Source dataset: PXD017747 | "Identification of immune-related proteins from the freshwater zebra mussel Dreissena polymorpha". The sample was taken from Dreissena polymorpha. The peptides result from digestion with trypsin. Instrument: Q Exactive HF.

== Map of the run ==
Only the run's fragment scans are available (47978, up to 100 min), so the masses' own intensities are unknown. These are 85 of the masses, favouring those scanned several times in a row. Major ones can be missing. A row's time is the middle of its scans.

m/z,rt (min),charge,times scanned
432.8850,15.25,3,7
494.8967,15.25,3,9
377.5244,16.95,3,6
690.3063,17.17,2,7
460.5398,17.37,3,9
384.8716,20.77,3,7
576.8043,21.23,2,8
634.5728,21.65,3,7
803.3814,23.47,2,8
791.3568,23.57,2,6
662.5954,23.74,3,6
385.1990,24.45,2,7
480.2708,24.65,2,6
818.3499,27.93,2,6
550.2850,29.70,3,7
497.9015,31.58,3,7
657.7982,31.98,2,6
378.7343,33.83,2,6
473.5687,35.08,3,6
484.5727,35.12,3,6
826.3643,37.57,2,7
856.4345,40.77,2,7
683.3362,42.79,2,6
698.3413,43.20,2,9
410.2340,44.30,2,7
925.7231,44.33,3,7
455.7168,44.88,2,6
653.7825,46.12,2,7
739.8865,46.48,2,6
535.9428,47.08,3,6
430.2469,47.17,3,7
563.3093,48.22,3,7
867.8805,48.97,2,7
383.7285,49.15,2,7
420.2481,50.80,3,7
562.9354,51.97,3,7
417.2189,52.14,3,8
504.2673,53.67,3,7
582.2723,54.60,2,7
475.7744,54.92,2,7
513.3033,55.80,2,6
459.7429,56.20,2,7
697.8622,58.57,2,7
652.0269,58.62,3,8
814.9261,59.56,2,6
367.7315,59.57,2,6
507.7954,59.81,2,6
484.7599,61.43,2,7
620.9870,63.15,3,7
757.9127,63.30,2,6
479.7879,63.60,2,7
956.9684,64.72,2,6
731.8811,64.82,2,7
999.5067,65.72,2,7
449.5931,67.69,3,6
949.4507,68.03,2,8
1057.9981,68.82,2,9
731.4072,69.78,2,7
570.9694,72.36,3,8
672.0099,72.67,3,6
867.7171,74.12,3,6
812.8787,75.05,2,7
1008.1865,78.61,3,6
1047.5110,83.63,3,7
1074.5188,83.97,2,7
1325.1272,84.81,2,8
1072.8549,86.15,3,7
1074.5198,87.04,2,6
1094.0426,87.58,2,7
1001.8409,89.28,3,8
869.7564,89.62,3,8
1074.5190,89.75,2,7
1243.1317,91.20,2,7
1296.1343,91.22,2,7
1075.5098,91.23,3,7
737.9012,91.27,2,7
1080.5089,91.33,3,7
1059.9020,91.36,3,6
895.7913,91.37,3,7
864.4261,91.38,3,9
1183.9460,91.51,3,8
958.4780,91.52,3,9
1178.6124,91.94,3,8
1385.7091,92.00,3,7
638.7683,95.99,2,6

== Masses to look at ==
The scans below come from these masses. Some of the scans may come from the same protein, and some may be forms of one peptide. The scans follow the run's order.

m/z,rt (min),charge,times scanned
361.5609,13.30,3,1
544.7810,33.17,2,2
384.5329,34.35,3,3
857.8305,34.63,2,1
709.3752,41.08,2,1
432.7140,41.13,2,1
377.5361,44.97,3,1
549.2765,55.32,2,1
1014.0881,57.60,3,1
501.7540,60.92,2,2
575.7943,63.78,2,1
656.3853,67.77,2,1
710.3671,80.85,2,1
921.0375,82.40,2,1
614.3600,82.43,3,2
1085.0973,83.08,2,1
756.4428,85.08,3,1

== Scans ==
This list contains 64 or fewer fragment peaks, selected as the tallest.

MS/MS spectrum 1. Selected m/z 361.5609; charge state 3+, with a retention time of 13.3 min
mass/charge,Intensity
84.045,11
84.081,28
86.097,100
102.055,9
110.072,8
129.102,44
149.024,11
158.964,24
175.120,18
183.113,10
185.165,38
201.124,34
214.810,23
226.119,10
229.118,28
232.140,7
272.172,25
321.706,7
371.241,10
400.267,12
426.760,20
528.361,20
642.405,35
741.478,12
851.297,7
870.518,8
Likeliest peptide: LVEVNKKPR
Confidence: confident
Peak assignments:
84.045  imm. E-H2O
84.081  imm. K-NH3
86.097  imm. L/I
102.055  imm. E
175.120  y1
185.165  a2
201.124  internal-VE-CO
229.118  internal-VE
272.172  y2
321.706  y5(2+)
371.241  y6(2+)
400.267  y3
426.760  y7-H2O(2+)
528.361  y4
642.405  y5
741.478  y6
870.518  y7

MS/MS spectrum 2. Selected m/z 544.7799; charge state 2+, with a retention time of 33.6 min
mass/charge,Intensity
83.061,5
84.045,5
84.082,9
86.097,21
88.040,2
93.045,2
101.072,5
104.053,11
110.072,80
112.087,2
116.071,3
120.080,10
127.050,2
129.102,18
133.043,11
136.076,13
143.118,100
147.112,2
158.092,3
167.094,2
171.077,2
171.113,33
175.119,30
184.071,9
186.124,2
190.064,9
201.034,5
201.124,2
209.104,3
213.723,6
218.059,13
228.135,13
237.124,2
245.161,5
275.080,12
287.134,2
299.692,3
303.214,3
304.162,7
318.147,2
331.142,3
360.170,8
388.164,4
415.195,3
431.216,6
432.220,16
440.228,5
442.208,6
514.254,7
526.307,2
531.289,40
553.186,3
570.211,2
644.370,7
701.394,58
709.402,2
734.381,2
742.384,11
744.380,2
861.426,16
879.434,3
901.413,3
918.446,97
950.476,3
Likeliest peptide: AVGC[+57.0215]GIVQER
Confidence: confident
Peak assignments:
84.045  imm. E-H2O
86.097  imm. L/I
101.072  imm. Q
112.087  imm. R-NH3
133.043  imm. C(cam)
143.118  a2
158.092  y1-NH3
171.113  b2
175.119  y1
190.064  internal-GC[+57.0215]-CO
218.059  internal-GC[+57.0215]
228.135  b3
275.080  internal-GC[+57.0215]G
287.134  y2-NH3
304.162  y2
331.142  internal-C[+57.0215]GI
360.170  a4
388.164  b4
415.195  y3-NH3
431.216  y7(2+)
432.220  y3
531.289  y4
644.370  y5
701.394  y6
861.426  y7
901.413  y8-NH3
918.446  y8

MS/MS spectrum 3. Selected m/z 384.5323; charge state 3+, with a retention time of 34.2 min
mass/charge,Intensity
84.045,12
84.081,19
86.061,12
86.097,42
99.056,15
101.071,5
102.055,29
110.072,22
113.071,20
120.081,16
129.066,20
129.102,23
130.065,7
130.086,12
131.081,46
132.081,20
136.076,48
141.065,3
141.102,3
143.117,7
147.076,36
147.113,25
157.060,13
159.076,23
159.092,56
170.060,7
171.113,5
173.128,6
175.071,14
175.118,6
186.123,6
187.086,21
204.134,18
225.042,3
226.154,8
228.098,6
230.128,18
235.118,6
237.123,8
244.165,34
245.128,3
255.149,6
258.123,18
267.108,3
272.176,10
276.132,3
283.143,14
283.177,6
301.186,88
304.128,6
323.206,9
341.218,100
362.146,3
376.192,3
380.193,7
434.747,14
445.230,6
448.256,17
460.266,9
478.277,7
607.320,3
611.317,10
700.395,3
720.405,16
Likeliest peptide: SSAWLEHPPK
Confidence: confident
Peak assignments:
84.045  imm. E-H2O
84.081  imm. K-NH3
86.097  imm. L/I
102.055  imm. E
110.072  imm. H
129.102  y1-H2O
130.086  y1-NH3
147.076  a2
147.113  y1
157.060  b2-H2O
159.092  imm. W
171.113  y3(2+)
175.071  b2
226.154  y2-H2O
228.098  b3-H2O
244.165  y2
323.206  y3-H2O
341.218  y3
380.193  internal-LEH
445.230  y7-NH3(2+)
460.266  y4-H2O
478.277  y4
607.320  y5
720.405  y6

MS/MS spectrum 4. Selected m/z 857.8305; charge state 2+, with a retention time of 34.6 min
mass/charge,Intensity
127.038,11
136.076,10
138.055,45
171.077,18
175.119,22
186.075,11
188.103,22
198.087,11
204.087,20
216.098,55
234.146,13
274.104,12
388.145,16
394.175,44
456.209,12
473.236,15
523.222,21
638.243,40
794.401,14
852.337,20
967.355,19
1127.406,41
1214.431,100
Likeliest peptide: NTDGLSC[+57.0215]DDVDEC[+57.0215]SK
Confidence: confident
Peak assignments:
188.103  a2
198.087  b2-H2O
216.098  b2
234.146  y2
274.104  internal-TDG
388.145  b4
394.175  y3
523.222  y4
638.243  y5
852.337  y7
967.355  y8
1127.406  y9
1214.431  y10

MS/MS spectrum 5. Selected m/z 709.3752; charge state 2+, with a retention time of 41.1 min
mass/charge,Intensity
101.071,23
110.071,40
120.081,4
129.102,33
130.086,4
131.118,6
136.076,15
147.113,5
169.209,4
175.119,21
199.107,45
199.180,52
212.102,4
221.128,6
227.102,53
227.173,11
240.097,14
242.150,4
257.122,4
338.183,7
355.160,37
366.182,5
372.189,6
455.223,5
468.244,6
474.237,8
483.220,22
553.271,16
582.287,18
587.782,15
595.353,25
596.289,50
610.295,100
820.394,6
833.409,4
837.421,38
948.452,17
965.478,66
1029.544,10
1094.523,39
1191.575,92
Likeliest peptide: IIPEQQVGSQYR
Confidence: confident
Peak assignments:
101.071  imm. Q
136.076  imm. Y
175.119  y1
199.107  internal-PE-CO
199.180  a2
227.102  internal-PE
227.173  b2
257.122  internal-QQ
338.183  y2
355.160  internal-PEQ
372.189  internal-QVGS
468.244  internal-IPEQ
474.237  y8-H2O(2+)
483.220  internal-PEQQ
553.271  y4
582.287  internal-PEQQV
587.782  y10-NH3(2+)
596.289  y10(2+)
610.295  y5
820.394  y7-NH3
837.421  y7
948.452  y8-NH3
965.478  y8
1094.523  y9
1191.575  y10

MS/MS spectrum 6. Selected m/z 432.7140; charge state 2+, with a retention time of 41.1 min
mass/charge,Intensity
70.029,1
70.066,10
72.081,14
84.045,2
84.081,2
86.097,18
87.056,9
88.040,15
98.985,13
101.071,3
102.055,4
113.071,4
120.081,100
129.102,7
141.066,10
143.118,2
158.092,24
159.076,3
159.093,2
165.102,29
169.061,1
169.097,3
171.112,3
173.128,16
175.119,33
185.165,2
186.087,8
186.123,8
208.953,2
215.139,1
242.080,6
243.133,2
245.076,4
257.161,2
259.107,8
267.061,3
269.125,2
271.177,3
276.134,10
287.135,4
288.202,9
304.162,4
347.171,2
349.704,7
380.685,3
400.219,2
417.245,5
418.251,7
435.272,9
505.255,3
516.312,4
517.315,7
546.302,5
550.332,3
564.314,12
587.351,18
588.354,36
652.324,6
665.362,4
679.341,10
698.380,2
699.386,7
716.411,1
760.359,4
Likeliest peptide: NADEFLR
Confidence: confident
Peak assignments:
84.045  imm. E-H2O
86.097  imm. L/I
87.056  a1
88.040  imm. D
102.055  imm. E
120.081  imm. F
158.092  a2
169.061  b2-NH3
175.119  y1
186.087  b2
245.076  internal-DE
271.177  y2-NH3
288.202  y2
435.272  y3
546.302  y4-H2O
564.314  y4
679.341  y5
Probable co-eluting peptide: FQAVLER [z=2] - b2 276.134, y2 304.162, b3 347.171, y3 417.245, y4 516.312, y5 587.351

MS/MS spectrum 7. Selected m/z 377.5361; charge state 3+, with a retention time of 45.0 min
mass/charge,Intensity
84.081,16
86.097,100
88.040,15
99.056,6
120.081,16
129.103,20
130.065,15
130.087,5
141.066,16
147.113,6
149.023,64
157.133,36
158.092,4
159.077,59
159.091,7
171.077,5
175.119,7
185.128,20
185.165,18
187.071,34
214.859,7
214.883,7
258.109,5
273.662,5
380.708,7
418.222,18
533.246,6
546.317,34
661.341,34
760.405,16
Likeliest peptide: DAALVDGWRK
Confidence: confident
Peak assignments:
84.081  imm. K-NH3
86.097  imm. L/I
88.040  a1
129.103  y1-H2O
130.087  y1-NH3
147.113  y1
157.133  internal-AL-CO
159.077  a2
159.091  imm. W
185.128  internal-AL
187.071  b2
258.109  b3
273.662  y4(2+)
380.708  y6(2+)
546.317  y4
661.341  y5
760.405  y6

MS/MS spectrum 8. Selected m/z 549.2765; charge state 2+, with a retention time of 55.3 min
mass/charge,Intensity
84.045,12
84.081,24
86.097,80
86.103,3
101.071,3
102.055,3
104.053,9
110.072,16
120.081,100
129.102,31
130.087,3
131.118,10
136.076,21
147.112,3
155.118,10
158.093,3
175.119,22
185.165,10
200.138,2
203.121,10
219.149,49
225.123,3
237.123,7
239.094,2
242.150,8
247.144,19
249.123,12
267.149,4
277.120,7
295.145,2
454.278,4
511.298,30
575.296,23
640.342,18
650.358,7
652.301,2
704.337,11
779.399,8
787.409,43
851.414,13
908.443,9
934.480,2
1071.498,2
Likeliest peptide: VFFEGPVM[+15.9949]R
Confidence: confident
Peak assignments:
84.045  imm. E-H2O
102.055  imm. E
104.053  imm. M
120.081  imm. F
158.093  y1-NH3
175.119  y1
219.149  a2
247.144  b2
454.278  y4-CH4SO
511.298  y5-CH4SO
575.296  y5
640.342  y6-CH4SO
704.337  y6
787.409  y7-CH4SO
851.414  y7
934.480  y8-CH4SO

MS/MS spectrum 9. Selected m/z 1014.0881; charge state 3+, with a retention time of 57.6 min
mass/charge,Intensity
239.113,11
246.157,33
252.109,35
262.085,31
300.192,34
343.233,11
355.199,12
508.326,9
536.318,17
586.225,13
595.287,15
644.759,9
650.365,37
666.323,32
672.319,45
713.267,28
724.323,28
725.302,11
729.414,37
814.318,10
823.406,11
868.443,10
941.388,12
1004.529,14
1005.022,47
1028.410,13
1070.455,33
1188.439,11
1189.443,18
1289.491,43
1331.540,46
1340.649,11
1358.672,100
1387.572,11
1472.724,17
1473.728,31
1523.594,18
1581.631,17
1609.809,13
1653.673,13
Likeliest peptide: THDC[+57.0215]AQTC[+57.0215]TNVVASYTC[+57.0215]SC[+57.0215]VEGYEAR isolated at M+1
Confidence: confident
Peak assignments:
239.113  b2
246.157  y2
586.225  b10-H2O(2+)
595.287  y5
644.759  b11(2+)
713.267  b6
724.323  y6
814.318  b7
823.406  y7
1070.455  y9
1189.443  b10
1331.540  y11
1387.572  b12
1581.631  y13

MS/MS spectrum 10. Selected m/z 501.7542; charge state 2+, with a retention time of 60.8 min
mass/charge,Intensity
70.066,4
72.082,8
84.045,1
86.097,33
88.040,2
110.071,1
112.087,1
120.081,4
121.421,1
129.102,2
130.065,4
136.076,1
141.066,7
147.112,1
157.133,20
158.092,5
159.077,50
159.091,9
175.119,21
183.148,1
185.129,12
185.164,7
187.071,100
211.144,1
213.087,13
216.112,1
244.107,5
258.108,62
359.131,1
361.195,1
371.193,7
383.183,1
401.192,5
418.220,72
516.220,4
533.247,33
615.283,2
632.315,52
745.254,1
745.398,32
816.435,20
Relative to scan 7, this peptide measures about 128.09 Da lighter. Shared peaks include scan 7's b2 and b3. Moved by the same mass: that scan's y4 to 418.220 (y3 here), y5 to 533.247 (y4 here), y6 to 632.315 (y5 here).
Likeliest peptide: DAALVDGWR
Confidence: confident
Peak assignments:
72.082  imm. V
86.097  imm. L/I
88.040  a1
112.087  imm. R-NH3
157.133  internal-AL-CO
158.092  y1-NH3
159.077  a2
159.091  imm. W
175.119  y1
185.129  internal-AL
187.071  b2
216.112  internal-GW-CO
244.107  internal-GW
258.108  b3
361.195  y2
371.193  b4
401.192  y3-NH3
418.220  y3
516.220  y4-NH3
533.247  y4
615.283  y5-NH3
632.315  y5
745.398  y6
816.435  y7

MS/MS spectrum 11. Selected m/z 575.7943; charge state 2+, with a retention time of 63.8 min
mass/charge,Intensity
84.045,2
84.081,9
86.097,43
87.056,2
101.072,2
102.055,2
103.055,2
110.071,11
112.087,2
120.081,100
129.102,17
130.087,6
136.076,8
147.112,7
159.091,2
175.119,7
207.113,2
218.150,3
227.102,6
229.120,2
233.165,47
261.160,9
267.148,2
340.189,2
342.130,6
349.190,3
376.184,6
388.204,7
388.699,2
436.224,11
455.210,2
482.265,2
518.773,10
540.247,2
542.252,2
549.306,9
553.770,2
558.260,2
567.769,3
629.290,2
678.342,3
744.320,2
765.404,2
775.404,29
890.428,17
Likeliest peptide: FLDPELSMAK
Confidence: confident
Peak assignments:
84.045  imm. E-H2O
84.081  imm. K-NH3
86.097  imm. L/I
102.055  imm. E
120.081  imm. F
129.102  y1-H2O
130.087  y1-NH3
147.112  y1
218.150  y2
227.102  internal-PE
229.120  internal-LD
233.165  a2
261.160  b2
340.189  internal-PEL
342.130  internal-DPE
349.190  y3
376.184  b3
388.204  y7(2+)
436.224  y4
455.210  internal-LDPE
549.306  y5
558.260  internal-PELSM
678.342  y6
775.404  y7
890.428  y8

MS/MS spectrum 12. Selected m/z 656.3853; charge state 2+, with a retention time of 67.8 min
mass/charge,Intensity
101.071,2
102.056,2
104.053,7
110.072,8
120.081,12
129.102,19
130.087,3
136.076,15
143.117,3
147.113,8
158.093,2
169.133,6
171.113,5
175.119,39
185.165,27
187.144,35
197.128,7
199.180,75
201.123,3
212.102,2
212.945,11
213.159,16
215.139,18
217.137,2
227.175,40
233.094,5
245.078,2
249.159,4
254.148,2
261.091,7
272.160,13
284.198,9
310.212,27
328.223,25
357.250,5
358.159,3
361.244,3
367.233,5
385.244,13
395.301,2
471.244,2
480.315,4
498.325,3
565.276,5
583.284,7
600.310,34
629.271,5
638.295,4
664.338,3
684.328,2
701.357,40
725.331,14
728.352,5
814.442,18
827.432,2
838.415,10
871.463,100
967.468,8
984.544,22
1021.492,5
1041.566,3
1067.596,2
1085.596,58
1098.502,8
Likeliest peptide: IITLGITPNVDR
Confidence: confident
Peak assignments:
143.117  internal-LG-CO
158.093  y1-NH3
171.113  internal-LG
175.119  y1
187.144  internal-IT-CO
197.128  internal-IT-H2O
199.180  a2
212.102  internal-PN
215.139  internal-IT
227.175  b2
254.148  internal-TLG-H2O
272.160  internal-TLG
284.198  internal-LGI
310.212  b3-H2O
328.223  b3
385.244  internal-ITLG
480.315  b5-H2O
498.325  b5
583.284  y5-NH3
600.310  y5
684.328  y6-NH3
701.357  y6
814.442  y7
871.463  y8
984.544  y9
1085.596  y10

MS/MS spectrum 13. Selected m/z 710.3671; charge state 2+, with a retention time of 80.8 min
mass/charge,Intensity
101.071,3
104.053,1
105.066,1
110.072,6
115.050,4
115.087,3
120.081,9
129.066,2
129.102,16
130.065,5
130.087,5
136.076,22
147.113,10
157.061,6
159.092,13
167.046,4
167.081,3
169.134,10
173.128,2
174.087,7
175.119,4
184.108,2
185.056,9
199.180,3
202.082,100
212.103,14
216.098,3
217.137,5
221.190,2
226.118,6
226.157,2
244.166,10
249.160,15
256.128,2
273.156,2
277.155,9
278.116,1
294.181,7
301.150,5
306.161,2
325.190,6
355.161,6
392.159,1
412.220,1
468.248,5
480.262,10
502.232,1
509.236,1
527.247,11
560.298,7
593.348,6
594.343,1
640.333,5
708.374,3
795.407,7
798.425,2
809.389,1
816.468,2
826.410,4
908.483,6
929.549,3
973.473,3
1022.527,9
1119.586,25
Likeliest peptide: SNVPNLSDIWFK
Confidence: leaning
Peak assignments:
120.081  imm. F
129.102  y1-H2O
130.087  y1-NH3
147.113  y1
159.092  imm. W
174.087  a2
184.108  internal-PN-CO
185.056  b2-NH3
202.082  b2
212.103  internal-PN
273.156  a3
277.155  y2-NH3
294.181  y2
301.150  b3
325.190  internal-PNL
412.220  internal-PNLS
480.262  y3
502.232  internal-SDIW
527.247  internal-PNLSD
560.298  y9(2+)
593.348  y4
640.333  internal-PNLSDI
708.374  y5
795.407  y6
809.389  b8-H2O
908.483  y7
1022.527  y8
1119.586  y9

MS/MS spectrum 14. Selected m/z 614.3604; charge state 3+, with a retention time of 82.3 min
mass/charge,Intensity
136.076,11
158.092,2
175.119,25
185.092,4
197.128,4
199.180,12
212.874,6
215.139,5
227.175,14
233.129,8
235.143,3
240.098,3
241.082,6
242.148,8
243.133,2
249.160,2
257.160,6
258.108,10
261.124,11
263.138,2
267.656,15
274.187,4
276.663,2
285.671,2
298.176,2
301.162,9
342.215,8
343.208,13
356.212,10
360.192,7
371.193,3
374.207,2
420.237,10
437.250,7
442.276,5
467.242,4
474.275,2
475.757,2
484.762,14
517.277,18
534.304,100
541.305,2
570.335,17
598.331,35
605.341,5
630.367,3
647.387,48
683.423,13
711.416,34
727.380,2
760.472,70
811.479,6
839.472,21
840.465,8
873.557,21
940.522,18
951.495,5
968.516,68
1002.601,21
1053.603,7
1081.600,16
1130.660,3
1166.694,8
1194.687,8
Likeliest peptide: GSRPSILQEILLPYVR
Confidence: confident
Peak assignments:
136.076  imm. Y
158.092  y1-NH3
175.119  y1
185.092  internal-PS
199.180  internal-IL-CO
215.139  internal-EI-CO
227.175  internal-IL
233.129  internal-PY-CO
235.143  internal-YV-CO
240.098  internal-QE-H2O
242.148  internal-LQ
243.133  internal-EI
257.160  y2-NH3
258.108  internal-QE
261.124  internal-PY
263.138  internal-YV
267.656  y4(2+)
274.187  y2
298.176  internal-PSI
301.162  b3
356.212  b7(2+)
360.192  internal-PYV
371.193  internal-LQE
374.207  internal-LPY
420.237  b8(2+)
437.250  y3
475.757  b9-H2O(2+)
484.762  b9(2+)
517.277  y4-NH3
534.304  y4
541.305  b10(2+)
570.335  a6
598.331  b6
630.367  y5-NH3
647.387  y5
683.423  a7
711.416  b7
760.472  y6
811.479  a8
839.472  b8
873.557  y7
940.522  a9
951.495  b9-NH3
968.516  b9
1002.601  y8
1053.603  a10
1081.600  b10
1130.660  y9
1166.694  a11
1194.687  b11

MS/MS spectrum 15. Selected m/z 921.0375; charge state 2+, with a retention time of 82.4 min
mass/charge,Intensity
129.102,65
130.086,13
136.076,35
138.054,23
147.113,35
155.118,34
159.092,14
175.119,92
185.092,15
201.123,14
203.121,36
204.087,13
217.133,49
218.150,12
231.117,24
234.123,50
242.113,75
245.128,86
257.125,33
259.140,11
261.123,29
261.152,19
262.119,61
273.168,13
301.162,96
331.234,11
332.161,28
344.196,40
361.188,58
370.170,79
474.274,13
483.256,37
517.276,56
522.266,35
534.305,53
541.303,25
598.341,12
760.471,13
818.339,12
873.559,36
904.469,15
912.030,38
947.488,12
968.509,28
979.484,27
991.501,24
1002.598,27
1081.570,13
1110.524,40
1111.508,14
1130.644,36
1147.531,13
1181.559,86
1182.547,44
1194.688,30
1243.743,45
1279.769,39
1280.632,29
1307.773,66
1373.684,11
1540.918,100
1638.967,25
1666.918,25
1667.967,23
Same neutral mass as scan 14, in a different charge state and at about the same time. Shared peaks include scan 14's b10(2+), b11, y1, y4, y6, y7, y8 and y9.
Likeliest peptide: GSRPSILQEILLPYVR
Confidence: confident
Peak assignments:
136.076  imm. Y
175.119  y1
273.168  a3
301.162  b3
517.276  y4-NH3
534.305  y4
541.303  b10(2+)
760.471  y6
873.559  y7
912.030  precursor-H2O(2+)
968.509  b9
1002.598  y8
1130.644  y9
1194.688  b11
1243.743  y10
1279.769  a12
1307.773  b12
1540.918  y13
Probable co-eluting peptide: VMSPFVAMTNIENFNK [z=2] - y1 147.113, b2 231.117, y4 522.266, y8 979.484, y9 1110.524, y10 1181.559, y11 1280.632

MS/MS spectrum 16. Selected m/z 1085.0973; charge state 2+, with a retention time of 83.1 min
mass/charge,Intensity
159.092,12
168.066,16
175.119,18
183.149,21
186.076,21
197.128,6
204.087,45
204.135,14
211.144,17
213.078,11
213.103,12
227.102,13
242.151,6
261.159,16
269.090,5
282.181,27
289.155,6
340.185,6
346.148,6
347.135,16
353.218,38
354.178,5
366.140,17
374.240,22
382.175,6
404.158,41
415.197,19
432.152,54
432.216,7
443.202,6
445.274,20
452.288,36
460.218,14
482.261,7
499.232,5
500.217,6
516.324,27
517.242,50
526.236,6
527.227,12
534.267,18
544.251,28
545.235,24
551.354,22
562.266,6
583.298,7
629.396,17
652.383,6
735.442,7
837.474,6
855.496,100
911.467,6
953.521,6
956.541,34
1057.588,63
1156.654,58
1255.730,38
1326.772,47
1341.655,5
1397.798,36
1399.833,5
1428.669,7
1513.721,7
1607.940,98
Likeliest peptide: GIGNGYPLAAVVTTPEIAAGLGK
Confidence: confident
Peak assignments:
183.149  internal-PL-CO
204.135  y2
211.144  internal-PL
227.102  internal-PE
242.151  internal-AAV
282.181  internal-PLA
340.185  internal-PEI
353.218  internal-PLAA
374.240  y4
382.175  b5-NH3
445.274  y5
452.288  internal-PLAAV
482.261  internal-PEIAA
516.324  y6
534.267  a6
544.251  b6-H2O
545.235  b6-NH3
551.354  internal-PLAAVV
562.266  b6
629.396  y7
837.474  y9-H2O
855.496  y9
956.541  y10
1057.588  y11
1156.654  y12
1255.730  y13
1326.772  y14
1397.798  y15
1607.940  y17

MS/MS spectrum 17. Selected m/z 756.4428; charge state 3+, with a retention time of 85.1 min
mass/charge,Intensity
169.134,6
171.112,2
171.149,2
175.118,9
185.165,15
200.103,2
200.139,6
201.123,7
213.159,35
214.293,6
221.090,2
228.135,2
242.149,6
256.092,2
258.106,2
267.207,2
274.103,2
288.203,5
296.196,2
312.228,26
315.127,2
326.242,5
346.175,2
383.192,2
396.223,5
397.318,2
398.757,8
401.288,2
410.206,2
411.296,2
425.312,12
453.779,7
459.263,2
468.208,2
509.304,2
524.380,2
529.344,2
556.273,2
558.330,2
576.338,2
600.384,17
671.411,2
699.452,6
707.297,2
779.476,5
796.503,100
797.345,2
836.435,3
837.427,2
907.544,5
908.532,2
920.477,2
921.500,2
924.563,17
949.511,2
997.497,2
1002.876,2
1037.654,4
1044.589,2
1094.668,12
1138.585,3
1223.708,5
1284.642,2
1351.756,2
Likeliest peptide: VLVLVTYGAQEGLQPVAQILR
Confidence: confident
Peak assignments:
171.112  internal-GL
175.118  y1
185.165  a2
200.103  internal-AQ
201.123  internal-VT
213.159  b2
221.090  internal-YG
242.149  internal-LQ
258.106  internal-QE
288.203  y2
312.228  b3
315.127  internal-QEG
326.242  internal-LVL
396.223  internal-GLQP
397.318  a4
398.757  y7(2+)
401.288  y3
425.312  b4
524.380  b5
529.344  y4
600.384  y5
699.452  y6
779.476  y7-NH3
796.503  y7
907.544  y8-NH3
924.563  y8
1037.654  y9
1094.668  y10
1223.708  y11
1351.756  y12

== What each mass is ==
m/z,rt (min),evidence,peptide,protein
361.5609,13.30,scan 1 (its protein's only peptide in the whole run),LVEVNKKPR,nicotinate phosphoribosyltransferase (A0A9D4D992) (rests on one peptide)
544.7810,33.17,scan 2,AVGC[+57.0215]GIVQER,Uncharacterized protein (A0A9D4IRH2)
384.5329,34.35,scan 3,SSAWLEHPPK,Uncharacterized protein (A0A9D4EVD6)
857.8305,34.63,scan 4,NTDGLSC[+57.0215]DDVDEC[+57.0215]SK,Uncharacterized protein (A0A9D4IRH2)
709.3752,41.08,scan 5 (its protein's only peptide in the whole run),IIPEQQVGSQYR,Uncharacterized protein (A0A9D4KVQ6) (rests on one peptide)
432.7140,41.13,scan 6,NADEFLR,Uncharacterized protein (A0A9D4EVD6)
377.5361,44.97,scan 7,DAALVDGWRK,Uncharacterized protein (A0A9D4EVD6)
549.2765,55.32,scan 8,VFFEGPVM[+15.9949]R,Fumarylacetoacetase (A0A9D4EVE2)
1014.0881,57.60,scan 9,THDC[+57.0215]AQTC[+57.0215]TNVVASYTC[+57.0215]SC[+57.0215]VEGYEAR isolated at M+1,Uncharacterized protein (A0A9D4IRH2)
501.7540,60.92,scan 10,DAALVDGWR,Uncharacterized protein (A0A9D4EVD6)
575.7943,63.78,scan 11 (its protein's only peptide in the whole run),FLDPELSMAK,carbonyl reductase (NADPH) (A0A9D4IHA9) (rests on one peptide)
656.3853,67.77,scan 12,IITLGITPNVDR,Uncharacterized protein (A0A9D4IRH2)
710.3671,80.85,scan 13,SNVPNLSDIWFK (uncertain),-
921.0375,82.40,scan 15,GSRPSILQEILLPYVR,Uncharacterized protein (A0A9D4IRH2)
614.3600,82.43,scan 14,GSRPSILQEILLPYVR,Uncharacterized protein (A0A9D4IRH2)
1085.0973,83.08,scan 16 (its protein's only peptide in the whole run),GIGNGYPLAAVVTTPEIAAGLGK,"Alanine--glyoxylate aminotransferase 2, mitochondrial (A0A9D4DYN0) (rests on one peptide)"
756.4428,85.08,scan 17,VLVLVTYGAQEGLQPVAQILR,Uncharacterized protein (A0A9D4IRH2)

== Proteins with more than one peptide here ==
- Scans 2, 4, 9, 12, 14, 15 and 17: 6 peptides of Uncharacterized protein (DPMN_160274, A0A9D4IRH2). These scans cover residues 11-36, 316-336, 342-353, 706-720 and 845-870 of its 1000 residues.
- Scans 3, 6, 7 and 10: 4 peptides of Uncharacterized protein (DPMN_165469, A0A9D4EVD6). These scans cover residues 53-62, 155-161 and 246-255 of its 291 residues.